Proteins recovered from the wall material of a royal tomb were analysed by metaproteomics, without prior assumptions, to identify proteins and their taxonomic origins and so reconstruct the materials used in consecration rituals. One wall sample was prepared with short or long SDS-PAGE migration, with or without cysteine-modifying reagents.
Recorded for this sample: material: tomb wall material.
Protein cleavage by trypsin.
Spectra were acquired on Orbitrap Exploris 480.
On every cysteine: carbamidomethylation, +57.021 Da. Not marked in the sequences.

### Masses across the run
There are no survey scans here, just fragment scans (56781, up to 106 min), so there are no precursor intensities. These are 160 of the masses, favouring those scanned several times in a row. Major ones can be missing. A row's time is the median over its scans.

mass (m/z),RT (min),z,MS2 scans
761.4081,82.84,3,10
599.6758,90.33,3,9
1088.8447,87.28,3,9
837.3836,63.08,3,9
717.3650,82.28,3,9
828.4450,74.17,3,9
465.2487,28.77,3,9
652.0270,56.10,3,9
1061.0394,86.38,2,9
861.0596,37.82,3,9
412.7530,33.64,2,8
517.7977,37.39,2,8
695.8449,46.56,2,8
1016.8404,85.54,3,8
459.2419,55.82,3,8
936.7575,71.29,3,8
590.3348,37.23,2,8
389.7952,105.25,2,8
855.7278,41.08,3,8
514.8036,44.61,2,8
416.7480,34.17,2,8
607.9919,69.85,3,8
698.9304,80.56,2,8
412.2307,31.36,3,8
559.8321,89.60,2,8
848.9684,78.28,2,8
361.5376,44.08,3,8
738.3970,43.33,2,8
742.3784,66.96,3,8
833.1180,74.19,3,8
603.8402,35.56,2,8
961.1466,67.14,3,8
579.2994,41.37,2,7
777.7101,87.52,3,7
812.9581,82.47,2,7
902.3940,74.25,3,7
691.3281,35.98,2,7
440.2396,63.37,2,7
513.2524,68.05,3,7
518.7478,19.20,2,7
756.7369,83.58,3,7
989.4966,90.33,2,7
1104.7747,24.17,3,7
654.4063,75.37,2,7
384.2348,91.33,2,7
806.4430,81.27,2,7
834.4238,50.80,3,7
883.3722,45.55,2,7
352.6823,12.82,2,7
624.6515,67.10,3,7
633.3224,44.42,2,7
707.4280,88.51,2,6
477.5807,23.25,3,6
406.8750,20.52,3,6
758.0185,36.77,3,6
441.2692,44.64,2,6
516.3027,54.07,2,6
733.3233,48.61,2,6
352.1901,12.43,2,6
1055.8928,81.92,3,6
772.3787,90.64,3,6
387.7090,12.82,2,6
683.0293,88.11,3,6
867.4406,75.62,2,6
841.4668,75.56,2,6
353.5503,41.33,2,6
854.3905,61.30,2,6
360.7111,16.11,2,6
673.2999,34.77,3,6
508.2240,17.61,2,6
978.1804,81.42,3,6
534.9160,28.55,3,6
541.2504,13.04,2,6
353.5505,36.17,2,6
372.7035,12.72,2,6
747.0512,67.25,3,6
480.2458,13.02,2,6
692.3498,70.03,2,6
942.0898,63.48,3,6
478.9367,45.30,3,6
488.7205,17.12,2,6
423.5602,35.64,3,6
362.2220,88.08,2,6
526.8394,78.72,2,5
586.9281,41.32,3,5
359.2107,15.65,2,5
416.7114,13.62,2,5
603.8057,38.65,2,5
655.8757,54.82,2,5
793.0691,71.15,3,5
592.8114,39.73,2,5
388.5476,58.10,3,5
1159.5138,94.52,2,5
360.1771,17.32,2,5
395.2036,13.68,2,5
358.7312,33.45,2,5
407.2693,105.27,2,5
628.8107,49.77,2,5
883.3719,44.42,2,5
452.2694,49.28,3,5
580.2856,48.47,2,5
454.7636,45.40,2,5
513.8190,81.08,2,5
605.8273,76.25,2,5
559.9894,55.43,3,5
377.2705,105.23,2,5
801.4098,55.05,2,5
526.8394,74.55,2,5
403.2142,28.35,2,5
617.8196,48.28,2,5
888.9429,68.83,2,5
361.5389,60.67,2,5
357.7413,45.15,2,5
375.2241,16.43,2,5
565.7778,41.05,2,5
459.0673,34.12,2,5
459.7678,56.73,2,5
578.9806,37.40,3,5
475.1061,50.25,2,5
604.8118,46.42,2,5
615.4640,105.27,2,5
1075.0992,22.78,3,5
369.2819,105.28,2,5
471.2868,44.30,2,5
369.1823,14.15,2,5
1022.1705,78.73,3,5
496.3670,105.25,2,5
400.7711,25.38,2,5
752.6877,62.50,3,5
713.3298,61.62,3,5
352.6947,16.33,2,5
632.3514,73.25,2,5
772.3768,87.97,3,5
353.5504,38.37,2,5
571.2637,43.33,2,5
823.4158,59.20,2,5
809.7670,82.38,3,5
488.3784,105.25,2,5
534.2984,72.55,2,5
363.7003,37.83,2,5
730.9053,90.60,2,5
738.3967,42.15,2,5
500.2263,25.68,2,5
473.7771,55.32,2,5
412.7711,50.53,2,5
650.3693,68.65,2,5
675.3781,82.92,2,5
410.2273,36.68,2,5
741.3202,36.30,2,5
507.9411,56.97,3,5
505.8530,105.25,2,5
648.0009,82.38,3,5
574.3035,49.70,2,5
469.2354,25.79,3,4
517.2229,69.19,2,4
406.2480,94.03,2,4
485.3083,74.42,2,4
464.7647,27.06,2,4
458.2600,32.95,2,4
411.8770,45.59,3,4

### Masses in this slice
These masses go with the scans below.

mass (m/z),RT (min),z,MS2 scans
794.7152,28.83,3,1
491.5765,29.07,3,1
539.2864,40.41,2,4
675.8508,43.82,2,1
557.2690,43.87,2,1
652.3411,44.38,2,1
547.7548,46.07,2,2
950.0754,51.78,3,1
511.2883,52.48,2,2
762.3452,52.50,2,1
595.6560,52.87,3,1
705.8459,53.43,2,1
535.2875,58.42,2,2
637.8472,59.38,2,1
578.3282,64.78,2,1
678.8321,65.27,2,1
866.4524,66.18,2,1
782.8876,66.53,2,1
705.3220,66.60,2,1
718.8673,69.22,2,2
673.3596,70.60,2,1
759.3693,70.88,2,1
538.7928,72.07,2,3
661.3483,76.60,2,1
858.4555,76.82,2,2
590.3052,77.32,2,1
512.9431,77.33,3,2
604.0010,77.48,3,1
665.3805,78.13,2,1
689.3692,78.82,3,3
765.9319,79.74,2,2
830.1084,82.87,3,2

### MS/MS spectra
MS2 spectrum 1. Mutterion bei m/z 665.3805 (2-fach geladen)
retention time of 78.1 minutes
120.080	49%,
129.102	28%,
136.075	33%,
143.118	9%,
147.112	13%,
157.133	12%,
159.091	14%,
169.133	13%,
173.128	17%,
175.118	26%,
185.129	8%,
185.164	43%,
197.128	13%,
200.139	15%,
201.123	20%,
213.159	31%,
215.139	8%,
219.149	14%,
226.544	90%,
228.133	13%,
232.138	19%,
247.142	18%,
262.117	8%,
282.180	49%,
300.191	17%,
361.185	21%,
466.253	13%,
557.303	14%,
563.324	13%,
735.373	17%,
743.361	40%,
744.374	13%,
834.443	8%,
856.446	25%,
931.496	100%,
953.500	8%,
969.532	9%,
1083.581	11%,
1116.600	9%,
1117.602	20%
Peptide call: VLSVPVGDAFLGR
ID confidence: 99%
Identified fragments:
y1	175.12
y2	232.14
y5	563.32
y7	735.37
y8	834.44
y9	931.50
y9(2+)	466.25
y11	1117.60
b2	213.16
b3	300.19
b3-18	282.18
a2	185.16
internal VP-28	169.13
internal LS-28	173.13
internal VP	197.13
internal LS	201.12
F immonium	120.08

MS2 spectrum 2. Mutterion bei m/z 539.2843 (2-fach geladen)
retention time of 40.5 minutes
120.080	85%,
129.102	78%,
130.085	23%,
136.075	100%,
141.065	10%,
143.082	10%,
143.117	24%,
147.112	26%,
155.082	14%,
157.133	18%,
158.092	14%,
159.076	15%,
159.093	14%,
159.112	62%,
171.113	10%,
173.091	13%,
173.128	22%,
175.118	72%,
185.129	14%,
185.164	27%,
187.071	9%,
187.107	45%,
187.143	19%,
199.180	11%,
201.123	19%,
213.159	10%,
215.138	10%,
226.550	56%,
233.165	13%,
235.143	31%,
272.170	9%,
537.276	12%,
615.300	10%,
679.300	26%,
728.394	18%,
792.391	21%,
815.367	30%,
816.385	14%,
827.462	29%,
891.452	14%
Peptide call: SVVIM[+15.9949]DIER
ID confidence: 99%
Identified fragments:
y1	175.12
y5	679.30
y6	792.39
y7	891.45
b2	187.11
y1-17	158.09
y6-64	728.39
y7-64	827.46
a2	159.11

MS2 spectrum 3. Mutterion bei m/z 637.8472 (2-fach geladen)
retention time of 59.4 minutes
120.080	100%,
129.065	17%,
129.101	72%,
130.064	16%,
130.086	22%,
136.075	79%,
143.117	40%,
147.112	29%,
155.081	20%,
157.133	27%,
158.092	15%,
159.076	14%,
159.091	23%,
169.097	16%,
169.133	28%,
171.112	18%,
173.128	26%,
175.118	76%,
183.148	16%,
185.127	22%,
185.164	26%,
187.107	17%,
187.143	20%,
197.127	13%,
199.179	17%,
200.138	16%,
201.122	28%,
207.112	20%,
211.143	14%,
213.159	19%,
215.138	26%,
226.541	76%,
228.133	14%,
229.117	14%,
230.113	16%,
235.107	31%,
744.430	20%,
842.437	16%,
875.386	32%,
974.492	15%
Peptide call: no reliable match

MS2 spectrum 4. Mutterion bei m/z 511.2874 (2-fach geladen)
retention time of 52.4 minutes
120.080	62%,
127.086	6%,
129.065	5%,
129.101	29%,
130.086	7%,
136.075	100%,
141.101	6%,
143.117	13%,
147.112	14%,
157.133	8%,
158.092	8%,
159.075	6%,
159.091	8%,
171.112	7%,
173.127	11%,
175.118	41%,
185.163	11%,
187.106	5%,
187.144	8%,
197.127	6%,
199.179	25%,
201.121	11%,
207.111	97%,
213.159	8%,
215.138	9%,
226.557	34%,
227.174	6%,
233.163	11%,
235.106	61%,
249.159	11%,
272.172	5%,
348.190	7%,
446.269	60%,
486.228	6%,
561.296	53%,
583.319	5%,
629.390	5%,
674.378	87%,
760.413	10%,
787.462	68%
Peptide call: AYIIDTGIR
ID confidence: 90%
Identified fragments:
y1	175.12
y4	446.27
y5	561.30
y6	674.38
y7	787.46
b2	235.11
b3	348.19
y1-17	158.09
a2	207.11
internal GI-28	143.12
internal TG	159.08
internal GI	171.11
internal II-28	199.18
internal II	227.17
Y immonium	136.08

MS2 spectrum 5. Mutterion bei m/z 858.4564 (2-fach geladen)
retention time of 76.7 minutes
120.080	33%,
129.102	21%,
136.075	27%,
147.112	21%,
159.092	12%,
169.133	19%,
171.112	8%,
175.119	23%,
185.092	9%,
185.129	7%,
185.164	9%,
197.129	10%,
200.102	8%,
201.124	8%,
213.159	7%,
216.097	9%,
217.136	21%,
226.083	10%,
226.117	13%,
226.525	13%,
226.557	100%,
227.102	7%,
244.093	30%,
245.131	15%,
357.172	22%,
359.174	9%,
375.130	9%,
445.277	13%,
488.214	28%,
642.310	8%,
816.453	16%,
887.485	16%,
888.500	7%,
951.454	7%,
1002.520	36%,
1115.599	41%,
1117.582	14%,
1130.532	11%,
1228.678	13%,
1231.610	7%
Peptide call: LMNEILDASNGLGAAVK
ID confidence: 75%
Other contenders: LMNELLDASNGLGAAVK - 25%
Identified fragments for the first candidate:
y1	147.11
y5	445.28
y9	816.45
y10	887.49
y11	1002.52
y12	1115.60
y13	1228.68
b2	245.13
b3	359.17
b4	488.21
y1-18	129.10
a2	217.14
internal GAA	200.10
internal NEI	357.17
internal MNE	375.13

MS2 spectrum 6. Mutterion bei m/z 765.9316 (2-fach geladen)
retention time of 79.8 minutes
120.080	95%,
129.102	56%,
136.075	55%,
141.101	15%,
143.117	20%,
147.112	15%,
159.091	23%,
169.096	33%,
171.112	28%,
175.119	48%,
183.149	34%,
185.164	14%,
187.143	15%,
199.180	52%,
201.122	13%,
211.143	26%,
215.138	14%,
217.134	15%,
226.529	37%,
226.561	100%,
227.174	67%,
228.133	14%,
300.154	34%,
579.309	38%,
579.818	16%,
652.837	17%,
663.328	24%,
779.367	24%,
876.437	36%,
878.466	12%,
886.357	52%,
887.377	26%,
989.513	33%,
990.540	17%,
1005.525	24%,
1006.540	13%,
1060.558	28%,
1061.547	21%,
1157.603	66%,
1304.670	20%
Peptide call: LLFPAINVNDSVTK
ID confidence: 99%
Identified fragments:
y1	147.11
y6	663.33
y8	876.44
y9	989.51
y10	1060.56
y11	1157.60
y11(2+)	579.31
y12	1304.67
y12(2+)	652.84
b2	227.17
y1-18	129.10
a2	199.18
F immonium	120.08

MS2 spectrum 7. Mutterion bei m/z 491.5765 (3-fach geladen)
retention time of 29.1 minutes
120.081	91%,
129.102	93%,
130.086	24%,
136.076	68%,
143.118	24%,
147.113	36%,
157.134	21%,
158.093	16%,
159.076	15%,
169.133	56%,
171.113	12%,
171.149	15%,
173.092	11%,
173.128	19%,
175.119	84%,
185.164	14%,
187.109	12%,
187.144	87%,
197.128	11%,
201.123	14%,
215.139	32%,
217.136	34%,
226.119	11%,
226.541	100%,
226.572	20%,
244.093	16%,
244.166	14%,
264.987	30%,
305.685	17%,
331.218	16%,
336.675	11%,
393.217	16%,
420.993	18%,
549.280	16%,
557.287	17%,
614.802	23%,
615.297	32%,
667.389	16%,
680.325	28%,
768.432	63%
Peptide call: LMDQAEIPEDRR
ID confidence: 99%
Identified fragments:
y1	175.12
y2	331.22
y5(2+)	336.68
y6(2+)	393.22
y9(2+)	557.29
y10(2+)	614.80
y11(2+)	680.33
y1-17	158.09
a2	217.14

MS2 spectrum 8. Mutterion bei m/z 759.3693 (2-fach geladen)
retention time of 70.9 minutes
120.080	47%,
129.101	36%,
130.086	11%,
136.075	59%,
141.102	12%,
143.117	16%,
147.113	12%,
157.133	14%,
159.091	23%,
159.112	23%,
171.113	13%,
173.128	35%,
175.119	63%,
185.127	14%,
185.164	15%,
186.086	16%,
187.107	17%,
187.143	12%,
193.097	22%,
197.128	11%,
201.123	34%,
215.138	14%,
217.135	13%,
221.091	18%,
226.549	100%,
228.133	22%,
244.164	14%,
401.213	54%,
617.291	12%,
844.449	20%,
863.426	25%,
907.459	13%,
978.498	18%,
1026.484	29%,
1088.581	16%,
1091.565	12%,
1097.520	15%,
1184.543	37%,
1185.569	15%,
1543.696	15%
Peptide call: GYISAYFVTDPER
ID confidence: 99%
Identified fragments:
y1	175.12
y3	401.21
y5	617.29
y7	863.43
y8	1026.48
y9	1097.52
y10	1184.54
b2	221.09
a2	193.10
F immonium	120.08
Y immonium	136.08

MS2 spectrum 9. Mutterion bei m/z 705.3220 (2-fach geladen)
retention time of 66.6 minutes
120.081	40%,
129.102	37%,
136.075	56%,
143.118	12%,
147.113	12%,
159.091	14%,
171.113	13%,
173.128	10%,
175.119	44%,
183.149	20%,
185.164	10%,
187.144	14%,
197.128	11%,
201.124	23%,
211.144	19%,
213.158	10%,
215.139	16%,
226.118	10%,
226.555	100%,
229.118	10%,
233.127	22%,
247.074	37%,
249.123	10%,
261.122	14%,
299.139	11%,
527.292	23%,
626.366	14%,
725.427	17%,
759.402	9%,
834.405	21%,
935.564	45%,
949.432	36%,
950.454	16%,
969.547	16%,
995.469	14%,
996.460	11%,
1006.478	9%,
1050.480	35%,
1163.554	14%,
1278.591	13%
Peptide call: MDLTDESWSAVR
ID confidence: 99%
Identified fragments:
y1	175.12
y7	834.41
y8	949.43
y9	1050.48
y10	1163.55
y11	1278.59
b2	247.07
W immonium	159.09

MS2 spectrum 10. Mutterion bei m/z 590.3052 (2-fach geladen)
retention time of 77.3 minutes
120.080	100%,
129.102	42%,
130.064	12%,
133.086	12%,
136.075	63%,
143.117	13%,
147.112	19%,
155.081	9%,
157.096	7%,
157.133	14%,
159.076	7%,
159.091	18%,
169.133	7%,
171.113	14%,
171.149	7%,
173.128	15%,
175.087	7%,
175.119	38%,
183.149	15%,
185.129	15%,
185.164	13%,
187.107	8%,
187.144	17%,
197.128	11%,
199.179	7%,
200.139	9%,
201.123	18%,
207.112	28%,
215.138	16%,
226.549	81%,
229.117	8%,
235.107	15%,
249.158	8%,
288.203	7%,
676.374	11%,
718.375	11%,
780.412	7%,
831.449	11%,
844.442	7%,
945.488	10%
Peptide call: SFNLDDLSLR
ID confidence: 70%
Other contenders: none of these - 30%
Identified fragments:
y1	175.12
y2	288.20
y6	718.38
y7	831.45
y8	945.49
b2	235.11
a2	207.11
F immonium	120.08

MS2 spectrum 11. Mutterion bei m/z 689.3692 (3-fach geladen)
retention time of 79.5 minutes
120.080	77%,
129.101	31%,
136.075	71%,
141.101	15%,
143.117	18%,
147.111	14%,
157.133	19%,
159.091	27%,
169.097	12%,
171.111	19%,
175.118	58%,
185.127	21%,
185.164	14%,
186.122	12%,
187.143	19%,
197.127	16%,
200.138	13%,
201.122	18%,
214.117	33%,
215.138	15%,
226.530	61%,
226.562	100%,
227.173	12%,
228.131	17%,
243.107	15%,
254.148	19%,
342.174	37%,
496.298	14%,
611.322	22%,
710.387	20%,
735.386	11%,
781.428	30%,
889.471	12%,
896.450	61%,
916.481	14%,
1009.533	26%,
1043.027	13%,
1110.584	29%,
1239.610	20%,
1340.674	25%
Peptide call: VNQIGTLTETLDAVN[+0.9840]LAHR
ID confidence: 99%
Identified fragments:
y1	175.12
y4	496.30
y5	611.32
y6	710.39
y7	781.43
y8	896.45
y9	1009.53
y10	1110.58
y11	1239.61
y12	1340.67
b2	214.12
b3	342.17
a2	186.12

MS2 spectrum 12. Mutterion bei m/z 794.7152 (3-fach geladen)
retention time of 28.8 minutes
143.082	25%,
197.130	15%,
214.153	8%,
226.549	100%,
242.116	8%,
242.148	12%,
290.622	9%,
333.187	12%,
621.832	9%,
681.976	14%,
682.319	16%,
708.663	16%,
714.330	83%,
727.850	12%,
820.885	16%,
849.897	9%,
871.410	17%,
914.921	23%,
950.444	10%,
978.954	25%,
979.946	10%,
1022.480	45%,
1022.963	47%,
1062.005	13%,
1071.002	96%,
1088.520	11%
Peptide call: AAVPSGASTGEHEAVELRDGDSAR
ID confidence: 90%
Identified fragments:
y3	333.19
y13(2+)	727.85
y15(2+)	820.89
y16(2+)	871.41
y17(2+)	914.92
y18(2+)	950.44
y19(2+)	978.95
y20(2+)	1022.48
y21(2+)	1071.00
y21(3+)	714.33
b2	143.08
b3	242.15
y21-18(2+)	1062.01
a3	214.15
internal VP	197.13
internal PSG	242.12

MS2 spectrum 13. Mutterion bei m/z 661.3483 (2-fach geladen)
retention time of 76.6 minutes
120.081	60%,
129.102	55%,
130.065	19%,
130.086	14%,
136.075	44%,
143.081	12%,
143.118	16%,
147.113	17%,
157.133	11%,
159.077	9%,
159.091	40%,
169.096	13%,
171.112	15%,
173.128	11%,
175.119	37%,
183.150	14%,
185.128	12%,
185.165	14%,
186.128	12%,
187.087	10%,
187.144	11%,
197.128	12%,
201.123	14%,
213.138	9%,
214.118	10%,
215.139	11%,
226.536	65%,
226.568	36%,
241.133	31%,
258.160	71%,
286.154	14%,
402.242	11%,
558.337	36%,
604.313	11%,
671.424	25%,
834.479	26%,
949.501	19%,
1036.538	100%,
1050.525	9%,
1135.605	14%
Peptide call: WVSDYIGVIGGR
ID confidence: 99%
Identified fragments:
y1	175.12
y4	402.24
y6	558.34
y7	671.42
y8	834.48
y9	949.50
y10	1036.54
y11	1135.61
b2	286.15
a2	258.16
internal IG-28	143.12
internal IG	171.11
Y immonium	136.08
W immonium	159.09

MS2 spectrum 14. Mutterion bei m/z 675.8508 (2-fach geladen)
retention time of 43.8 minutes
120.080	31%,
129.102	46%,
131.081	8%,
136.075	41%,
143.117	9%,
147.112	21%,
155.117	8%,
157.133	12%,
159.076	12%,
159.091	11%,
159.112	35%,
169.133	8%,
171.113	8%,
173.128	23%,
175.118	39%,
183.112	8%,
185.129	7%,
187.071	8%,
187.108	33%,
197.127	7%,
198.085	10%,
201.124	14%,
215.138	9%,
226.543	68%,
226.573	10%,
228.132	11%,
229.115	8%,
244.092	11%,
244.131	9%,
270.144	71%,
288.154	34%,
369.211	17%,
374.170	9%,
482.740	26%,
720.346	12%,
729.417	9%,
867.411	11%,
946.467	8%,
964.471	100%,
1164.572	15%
Peptide call: SVTVPFEQTGSAK
ID confidence: 99%
Identified fragments:
y1	147.11
y7	720.35
y8	867.41
y9	964.47
y9(2+)	482.74
y11	1164.57
b2	187.11
b3	288.15
y1-18	129.10
y2-17	201.12
y9-18	946.47
b3-18	270.14
b4-18	369.21
a2	159.11
internal TG-28	131.08
internal TG	159.08
internal VP-28	169.13
internal VP	197.13
internal PFE	374.17
F immonium	120.08

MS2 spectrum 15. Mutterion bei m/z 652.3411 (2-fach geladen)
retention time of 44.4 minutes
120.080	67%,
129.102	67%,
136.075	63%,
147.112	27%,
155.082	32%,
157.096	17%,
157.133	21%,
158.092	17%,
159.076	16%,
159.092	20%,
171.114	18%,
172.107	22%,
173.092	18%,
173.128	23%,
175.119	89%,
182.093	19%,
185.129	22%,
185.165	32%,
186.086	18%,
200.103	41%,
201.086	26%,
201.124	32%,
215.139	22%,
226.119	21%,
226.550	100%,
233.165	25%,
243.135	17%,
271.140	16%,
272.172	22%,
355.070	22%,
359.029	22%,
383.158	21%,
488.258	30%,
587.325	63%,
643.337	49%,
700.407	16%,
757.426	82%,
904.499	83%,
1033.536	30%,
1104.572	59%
Peptide call: not identified

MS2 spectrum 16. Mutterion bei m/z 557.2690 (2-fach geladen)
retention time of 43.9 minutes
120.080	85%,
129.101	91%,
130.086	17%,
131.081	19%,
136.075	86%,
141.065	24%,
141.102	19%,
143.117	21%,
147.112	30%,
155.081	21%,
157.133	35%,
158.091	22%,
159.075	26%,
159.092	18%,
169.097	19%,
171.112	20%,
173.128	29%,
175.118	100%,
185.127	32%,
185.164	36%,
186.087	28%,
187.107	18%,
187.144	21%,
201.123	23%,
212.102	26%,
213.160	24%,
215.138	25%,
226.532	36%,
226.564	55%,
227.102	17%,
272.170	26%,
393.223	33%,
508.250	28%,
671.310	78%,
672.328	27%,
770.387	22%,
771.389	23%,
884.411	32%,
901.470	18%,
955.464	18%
Peptide call: GTANVYDFAR
ID confidence: 99%
Identified fragments:
y1	175.12
y3	393.22
y4	508.25
y5	671.31
y6	770.39
y7	884.41
y8	955.46
b2	159.08
y1-17	158.09
b2-18	141.07
b3-18	212.10
a2	131.08
internal AN	186.09
F immonium	120.08
Y immonium	136.08

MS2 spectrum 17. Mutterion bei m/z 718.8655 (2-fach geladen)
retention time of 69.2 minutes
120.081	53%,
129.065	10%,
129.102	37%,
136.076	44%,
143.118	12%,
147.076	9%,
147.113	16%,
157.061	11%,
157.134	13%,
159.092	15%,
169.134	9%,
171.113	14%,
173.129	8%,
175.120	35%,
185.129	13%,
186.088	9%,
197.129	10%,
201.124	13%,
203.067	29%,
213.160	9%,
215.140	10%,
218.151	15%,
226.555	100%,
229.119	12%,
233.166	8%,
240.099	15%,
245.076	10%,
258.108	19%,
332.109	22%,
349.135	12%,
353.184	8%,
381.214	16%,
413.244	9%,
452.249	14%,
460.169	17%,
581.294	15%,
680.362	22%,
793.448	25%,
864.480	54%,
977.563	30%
Peptide call: unknown

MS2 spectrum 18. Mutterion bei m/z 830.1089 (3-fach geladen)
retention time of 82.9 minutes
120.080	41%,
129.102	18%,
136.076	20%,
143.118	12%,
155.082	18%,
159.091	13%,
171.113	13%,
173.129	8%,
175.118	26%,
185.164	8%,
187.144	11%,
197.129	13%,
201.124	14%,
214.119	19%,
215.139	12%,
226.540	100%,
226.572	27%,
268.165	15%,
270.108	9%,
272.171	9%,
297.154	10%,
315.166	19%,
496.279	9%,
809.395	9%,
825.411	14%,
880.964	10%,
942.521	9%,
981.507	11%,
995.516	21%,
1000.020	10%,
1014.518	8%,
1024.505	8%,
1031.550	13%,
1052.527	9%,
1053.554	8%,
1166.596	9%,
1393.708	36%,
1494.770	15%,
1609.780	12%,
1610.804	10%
Peptide call: VNTIAPGIIDTPMLAGVTEEYRK
ID confidence: 90%
Identified fragments:
y6	825.41
y8	981.51
y9	1052.53
y12	1393.71
y13	1494.77
y14	1609.78
y18(2+)	995.52
b2	214.12
b3	315.17
y1-18	129.10
b3-18	297.15
internal PGI	268.17
internal PGIID	496.28
Y immonium	136.08

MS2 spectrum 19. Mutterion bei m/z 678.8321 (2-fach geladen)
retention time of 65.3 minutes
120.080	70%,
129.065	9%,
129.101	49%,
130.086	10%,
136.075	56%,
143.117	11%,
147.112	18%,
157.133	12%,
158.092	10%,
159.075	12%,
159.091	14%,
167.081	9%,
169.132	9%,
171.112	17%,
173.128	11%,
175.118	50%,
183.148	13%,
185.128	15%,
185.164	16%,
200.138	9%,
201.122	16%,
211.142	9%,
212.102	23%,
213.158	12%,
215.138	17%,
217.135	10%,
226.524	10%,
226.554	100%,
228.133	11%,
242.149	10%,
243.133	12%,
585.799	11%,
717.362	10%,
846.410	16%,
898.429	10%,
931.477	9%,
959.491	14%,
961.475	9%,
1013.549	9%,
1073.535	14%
Peptide call: GLGPEGEQDWLR
ID confidence: 90%
Identified fragments:
y1	175.12
y5	717.36
y6	846.41
b2	171.11
b3	228.13
y1-17	158.09
a2	143.12
a3	200.14
W immonium	159.09

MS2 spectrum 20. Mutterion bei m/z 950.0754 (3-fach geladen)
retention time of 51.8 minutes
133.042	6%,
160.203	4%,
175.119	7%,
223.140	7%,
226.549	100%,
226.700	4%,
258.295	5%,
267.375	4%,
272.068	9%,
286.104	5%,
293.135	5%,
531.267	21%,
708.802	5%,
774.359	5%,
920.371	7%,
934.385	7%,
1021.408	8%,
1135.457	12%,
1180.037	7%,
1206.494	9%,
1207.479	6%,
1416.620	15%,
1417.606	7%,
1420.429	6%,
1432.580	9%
Peptide call: [+42.0106]-SCSNLCRPCGPTPLANSCNEPCVR
ID confidence: 90%
Identified fragments:
y1	175.12
y4	531.27
y6	774.36
y7	934.39
y8	1021.41
y9	1135.46
y10	1206.49
y12	1416.62
b7	920.37
b12	1432.58
b2-18	272.07
C(cam) immonium	133.04

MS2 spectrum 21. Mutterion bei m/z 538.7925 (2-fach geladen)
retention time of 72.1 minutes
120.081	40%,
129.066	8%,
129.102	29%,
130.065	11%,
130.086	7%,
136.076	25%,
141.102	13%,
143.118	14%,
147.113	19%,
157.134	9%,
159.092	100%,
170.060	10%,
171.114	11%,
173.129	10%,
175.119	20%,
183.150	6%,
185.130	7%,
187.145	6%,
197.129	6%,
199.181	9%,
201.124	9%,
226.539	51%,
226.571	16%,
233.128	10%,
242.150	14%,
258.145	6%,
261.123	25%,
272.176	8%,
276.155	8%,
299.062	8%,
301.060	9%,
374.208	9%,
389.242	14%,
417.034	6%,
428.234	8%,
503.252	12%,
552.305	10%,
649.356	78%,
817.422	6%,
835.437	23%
Peptide call: AGLWPYLEK
ID confidence: 99%
Identified fragments:
y1	147.11
y2	276.16
y3	389.24
y4	552.31
y5	649.36
y6	835.44
b2	129.07
b3	242.15
b4	428.23
y1-18	129.10
y1-17	130.09
y2-18	258.15
y6-18	817.42
internal GL-28	143.12
internal GL	171.11
internal PY-28	233.13
internal PY	261.12
internal PYL	374.21
internal PYLE	503.25
Y immonium	136.08
W immonium	159.09

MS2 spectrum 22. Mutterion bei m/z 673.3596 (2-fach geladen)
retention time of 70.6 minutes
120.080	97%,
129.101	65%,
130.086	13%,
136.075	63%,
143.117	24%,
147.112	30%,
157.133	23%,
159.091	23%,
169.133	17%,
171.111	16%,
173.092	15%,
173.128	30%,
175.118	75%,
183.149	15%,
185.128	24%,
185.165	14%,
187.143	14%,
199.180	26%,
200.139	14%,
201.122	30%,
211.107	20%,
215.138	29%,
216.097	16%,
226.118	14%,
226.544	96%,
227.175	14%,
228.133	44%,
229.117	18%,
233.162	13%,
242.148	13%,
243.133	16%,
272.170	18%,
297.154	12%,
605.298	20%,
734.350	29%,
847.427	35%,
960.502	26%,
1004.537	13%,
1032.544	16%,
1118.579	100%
Peptide call: VQSALLEVMAER
ID confidence: 99%
Identified fragments:
y1	175.12
y5	605.30
y6	734.35
y7	847.43
y8	960.50
y10	1118.58
b2	228.13
b2-17	211.11
b3-18	297.15
a2	200.14

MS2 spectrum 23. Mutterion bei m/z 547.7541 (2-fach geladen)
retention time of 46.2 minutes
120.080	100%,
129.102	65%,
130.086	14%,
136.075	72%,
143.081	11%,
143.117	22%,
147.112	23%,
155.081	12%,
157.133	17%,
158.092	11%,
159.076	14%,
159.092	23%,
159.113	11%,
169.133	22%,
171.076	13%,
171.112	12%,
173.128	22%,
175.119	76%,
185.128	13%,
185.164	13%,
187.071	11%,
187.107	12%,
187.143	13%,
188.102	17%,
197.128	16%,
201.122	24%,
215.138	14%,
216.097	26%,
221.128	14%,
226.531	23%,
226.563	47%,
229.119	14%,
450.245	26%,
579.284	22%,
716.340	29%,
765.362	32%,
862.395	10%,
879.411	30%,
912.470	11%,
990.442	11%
Peptide call: NTNWEGAFR
ID confidence: 99%
Identified fragments:
y1	175.12
y4	450.25
y5	579.28
y6	765.36
y7	879.41
b2	216.10
y1-17	158.09
a2	188.10
F immonium	120.08
W immonium	159.09

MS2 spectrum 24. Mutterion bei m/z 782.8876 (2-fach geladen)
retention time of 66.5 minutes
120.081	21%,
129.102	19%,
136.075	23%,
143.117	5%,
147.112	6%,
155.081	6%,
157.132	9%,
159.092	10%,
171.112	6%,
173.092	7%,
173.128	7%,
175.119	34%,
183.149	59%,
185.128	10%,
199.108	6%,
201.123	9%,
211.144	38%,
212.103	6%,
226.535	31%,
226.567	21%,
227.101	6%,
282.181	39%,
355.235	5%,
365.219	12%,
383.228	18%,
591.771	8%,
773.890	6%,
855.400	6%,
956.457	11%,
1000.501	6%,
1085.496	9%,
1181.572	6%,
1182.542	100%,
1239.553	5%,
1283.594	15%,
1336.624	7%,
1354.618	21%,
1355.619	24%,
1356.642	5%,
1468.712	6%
Peptide call: PLATPETYSAMLDR
ID confidence: 99%
Identified fragments:
y1	175.12
y7	855.40
y8	956.46
y9	1085.50
y10	1182.54
y10(2+)	591.77
y11	1283.59
y12	1354.62
b2	211.14
b3	282.18
b4	383.23
y12-18	1336.62
b4-18	365.22
a2	183.15
a4	355.24
internal AT-18	155.08
internal LA-28	157.13
internal TP-28	171.11
internal AT	173.09
internal LA	185.13
internal TP	199.11
internal PE	227.10
Y immonium	136.08
y12+i	1355.62

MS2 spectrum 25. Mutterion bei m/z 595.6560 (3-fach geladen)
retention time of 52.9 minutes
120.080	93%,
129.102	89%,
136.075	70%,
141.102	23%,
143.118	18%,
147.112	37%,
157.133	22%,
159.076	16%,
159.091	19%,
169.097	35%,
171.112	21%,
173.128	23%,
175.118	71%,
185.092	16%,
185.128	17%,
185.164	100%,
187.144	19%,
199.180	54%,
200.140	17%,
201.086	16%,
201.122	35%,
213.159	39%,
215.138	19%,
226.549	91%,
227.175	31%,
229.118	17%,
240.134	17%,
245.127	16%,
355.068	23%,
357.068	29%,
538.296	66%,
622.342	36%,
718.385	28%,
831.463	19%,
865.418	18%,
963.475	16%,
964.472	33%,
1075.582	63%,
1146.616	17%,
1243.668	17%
Peptide call: LVEEAPAPFLTDAQRK
ID confidence: 90%
Identified fragments:
y1	147.11
y6	718.39
y7	831.46
y9	1075.58
y9(2+)	538.30
y10	1146.62
y11	1243.67
y11(2+)	622.34
b2	213.16
y1-18	129.10
a2	185.16
internal APA	240.13
F immonium	120.08

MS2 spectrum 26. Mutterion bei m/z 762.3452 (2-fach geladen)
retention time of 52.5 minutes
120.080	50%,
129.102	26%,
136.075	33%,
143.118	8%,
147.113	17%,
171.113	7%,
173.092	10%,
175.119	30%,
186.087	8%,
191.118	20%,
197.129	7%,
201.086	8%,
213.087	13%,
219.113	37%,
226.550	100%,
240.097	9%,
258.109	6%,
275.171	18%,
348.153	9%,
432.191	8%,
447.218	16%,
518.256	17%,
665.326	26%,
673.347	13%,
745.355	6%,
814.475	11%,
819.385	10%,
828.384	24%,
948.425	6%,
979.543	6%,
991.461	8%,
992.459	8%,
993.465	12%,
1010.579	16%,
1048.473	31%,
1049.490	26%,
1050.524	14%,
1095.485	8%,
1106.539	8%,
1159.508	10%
Peptide call: FAEQGYFFSGDGAK
ID confidence: 99%
Identified fragments:
y1	147.11
y3	275.17
y5	447.22
y8	828.38
y9	991.46
y10	1048.47
b2	219.11
b3	348.15
y1-18	129.10
y11-17	1159.51
a2	191.12
F immonium	120.08
Y immonium	136.08
y9+i	992.46

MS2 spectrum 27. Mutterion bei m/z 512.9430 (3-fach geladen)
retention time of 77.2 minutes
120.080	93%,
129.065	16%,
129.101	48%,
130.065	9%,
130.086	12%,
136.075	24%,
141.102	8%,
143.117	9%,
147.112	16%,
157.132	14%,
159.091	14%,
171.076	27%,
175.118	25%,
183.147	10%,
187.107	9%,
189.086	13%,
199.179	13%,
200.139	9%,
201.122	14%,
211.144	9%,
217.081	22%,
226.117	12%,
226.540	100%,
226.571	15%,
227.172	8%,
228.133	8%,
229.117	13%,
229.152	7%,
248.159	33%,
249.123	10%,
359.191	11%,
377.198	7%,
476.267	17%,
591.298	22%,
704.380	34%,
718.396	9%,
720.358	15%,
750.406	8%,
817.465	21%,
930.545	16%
Peptide call: TDFDKLIIDVETK
ID confidence: 50%
Other contenders: TDFDKLILDVETK - 50%
Identified fragments for the first candidate:
y1	147.11
y2	248.16
y3	377.20
y4	476.27
y5	591.30
y6	704.38
y7	817.47
y8	930.55
b2	217.08
b6	720.36
y1-18	129.10
y1-17	130.09
y3-18	359.19
a2	189.09
internal LI-28	199.18
internal ID-28	201.12
internal LI	227.17
internal ID	229.12
F immonium	120.08

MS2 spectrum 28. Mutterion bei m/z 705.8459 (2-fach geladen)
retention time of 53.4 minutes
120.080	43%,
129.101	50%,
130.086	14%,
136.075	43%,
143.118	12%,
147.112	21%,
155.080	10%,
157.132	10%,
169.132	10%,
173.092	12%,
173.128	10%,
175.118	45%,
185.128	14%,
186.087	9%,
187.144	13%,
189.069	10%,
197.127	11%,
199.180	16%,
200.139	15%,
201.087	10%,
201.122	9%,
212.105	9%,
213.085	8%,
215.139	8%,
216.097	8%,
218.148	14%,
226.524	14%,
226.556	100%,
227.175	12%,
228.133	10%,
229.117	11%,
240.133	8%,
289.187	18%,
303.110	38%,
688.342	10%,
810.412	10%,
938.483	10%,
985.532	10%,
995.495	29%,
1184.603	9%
Peptide call: MGNLGQMNYIAAK
ID confidence: 99%
Identified fragments:
y1	147.11
y2	218.15
y3	289.19
y7	810.41
y8	938.48
y9	995.50
b2	189.07
b3	303.11
y1-18	129.10
y1-17	130.09
y2-18	200.14
y2-17	201.12
Y immonium	136.08

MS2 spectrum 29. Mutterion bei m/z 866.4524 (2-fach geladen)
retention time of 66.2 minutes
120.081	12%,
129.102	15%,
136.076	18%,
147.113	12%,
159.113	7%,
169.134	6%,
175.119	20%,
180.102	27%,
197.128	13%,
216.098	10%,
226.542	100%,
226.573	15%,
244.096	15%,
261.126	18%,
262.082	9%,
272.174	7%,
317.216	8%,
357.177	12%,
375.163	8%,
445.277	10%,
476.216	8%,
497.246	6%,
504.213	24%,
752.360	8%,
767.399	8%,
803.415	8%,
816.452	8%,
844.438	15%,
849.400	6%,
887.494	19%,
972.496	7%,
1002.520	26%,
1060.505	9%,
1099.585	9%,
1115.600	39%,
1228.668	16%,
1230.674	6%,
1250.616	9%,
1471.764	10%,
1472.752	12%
Peptide call: LM[+15.9949]NEILDASNGLGAAVK
ID confidence: 75%
Other contenders: LM[+15.9949]NELLDASNGLGAAVK - 25%
Identified fragments for the first candidate:
y1	147.11
y3	317.22
y5	445.28
y9	816.45
y10	887.49
y11	1002.52
y12	1115.60
y13	1228.67
y15	1471.76
b2	261.13
b3	375.16
b4	504.21
y1-18	129.10
b2-64	197.13
a4	476.22
internal NEI	357.18

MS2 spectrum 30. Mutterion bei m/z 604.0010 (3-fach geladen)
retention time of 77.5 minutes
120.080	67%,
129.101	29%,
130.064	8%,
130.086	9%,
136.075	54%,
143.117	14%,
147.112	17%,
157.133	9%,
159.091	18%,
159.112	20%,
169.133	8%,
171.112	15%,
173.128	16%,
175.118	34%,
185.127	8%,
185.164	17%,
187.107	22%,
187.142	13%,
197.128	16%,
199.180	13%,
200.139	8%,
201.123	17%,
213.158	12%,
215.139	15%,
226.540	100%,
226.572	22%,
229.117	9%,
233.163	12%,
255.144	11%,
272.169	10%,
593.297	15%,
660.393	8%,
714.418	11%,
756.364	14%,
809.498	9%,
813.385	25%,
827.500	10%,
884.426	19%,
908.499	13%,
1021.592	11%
Peptide call: EFKPLVLVAGYSAYPR
ID confidence: 99%
Identified fragments:
y1	175.12
y2	272.17
y5	593.30
y6	756.36
y7	813.39
y8	884.43
b6	714.42
b7	827.50
y2-17	255.14
b7-18	809.50
F immonium	120.08
Y immonium	136.08

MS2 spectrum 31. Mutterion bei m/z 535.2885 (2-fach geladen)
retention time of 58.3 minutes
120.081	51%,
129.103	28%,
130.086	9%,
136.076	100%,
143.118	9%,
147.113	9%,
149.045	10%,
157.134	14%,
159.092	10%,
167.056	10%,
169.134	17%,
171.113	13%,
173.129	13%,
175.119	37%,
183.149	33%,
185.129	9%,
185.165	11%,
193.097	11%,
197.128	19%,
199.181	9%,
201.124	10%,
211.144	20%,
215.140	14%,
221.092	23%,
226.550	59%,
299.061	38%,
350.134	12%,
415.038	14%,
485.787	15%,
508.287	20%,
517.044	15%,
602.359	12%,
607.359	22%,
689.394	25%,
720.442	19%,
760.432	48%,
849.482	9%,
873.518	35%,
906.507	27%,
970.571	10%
Peptide call: YGELVYGLR
ID confidence: 99%
Identified fragments:
y1	175.12
y4	508.29
y5	607.36
y6	720.44
y7	849.48
y8	906.51
b2	221.09
b3	350.13
a2	193.10
Y immonium	136.08

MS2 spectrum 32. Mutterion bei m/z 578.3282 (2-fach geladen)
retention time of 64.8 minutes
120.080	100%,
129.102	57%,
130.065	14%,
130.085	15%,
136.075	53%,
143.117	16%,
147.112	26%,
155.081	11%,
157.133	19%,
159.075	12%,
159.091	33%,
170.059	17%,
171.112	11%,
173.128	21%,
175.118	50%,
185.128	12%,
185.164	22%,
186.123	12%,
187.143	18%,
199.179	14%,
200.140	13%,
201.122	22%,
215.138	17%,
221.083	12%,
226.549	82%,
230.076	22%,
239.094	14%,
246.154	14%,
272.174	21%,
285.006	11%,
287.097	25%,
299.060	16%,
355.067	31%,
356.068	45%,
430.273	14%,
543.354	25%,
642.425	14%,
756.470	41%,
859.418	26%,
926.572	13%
Peptide call: DNGLNVIVGVR
ID confidence: 99%
Identified fragments:
y1	175.12
y4	430.27
y5	543.35
y6	642.43
y7	756.47
y9	926.57
b2	230.08
b3	287.10

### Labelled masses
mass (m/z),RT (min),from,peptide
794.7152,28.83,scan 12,AAVPSGASTGEHEAVELRDGDSAR
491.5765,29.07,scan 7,LMDQAEIPEDRR
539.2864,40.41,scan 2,SVVIM[+15.9949]DIER
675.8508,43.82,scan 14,SVTVPFEQTGSAK
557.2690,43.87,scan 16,GTANVYDFAR
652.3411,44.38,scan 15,unknown
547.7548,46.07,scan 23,NTNWEGAFR
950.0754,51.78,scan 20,[+42.0106]-SCSNLCRPCGPTPLANSCNEPCVR
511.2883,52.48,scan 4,AYIIDTGIR
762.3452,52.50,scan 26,FAEQGYFFSGDGAK
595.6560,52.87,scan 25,LVEEAPAPFLTDAQRK
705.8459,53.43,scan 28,MGNLGQMNYIAAK
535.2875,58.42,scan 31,YGELVYGLR
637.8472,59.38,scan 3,unknown
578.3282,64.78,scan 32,DNGLNVIVGVR
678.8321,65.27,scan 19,GLGPEGEQDWLR
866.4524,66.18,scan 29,LM[+15.9949]NEILDASNGLGAAVK (I or L uncertain)
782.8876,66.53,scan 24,PLATPETYSAMLDR
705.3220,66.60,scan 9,MDLTDESWSAVR
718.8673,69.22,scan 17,unknown
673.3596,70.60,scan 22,VQSALLEVMAER
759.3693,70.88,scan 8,GYISAYFVTDPER
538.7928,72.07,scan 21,AGLWPYLEK
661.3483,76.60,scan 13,WVSDYIGVIGGR
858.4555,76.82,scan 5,LMNEILDASNGLGAAVK (I or L uncertain)
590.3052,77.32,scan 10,SFNLDDLSLR (uncertain)
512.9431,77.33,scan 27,TDFDKLIIDVETK (I or L uncertain)
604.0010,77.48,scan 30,EFKPLVLVAGYSAYPR
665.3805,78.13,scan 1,VLSVPVGDAFLGR
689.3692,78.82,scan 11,VNQIGTLTETLDAVN[+0.9840]LAHR
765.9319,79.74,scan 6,LLFPAINVNDSVTK
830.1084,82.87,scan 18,VNTIAPGIIDTPMLAGVTEEYRK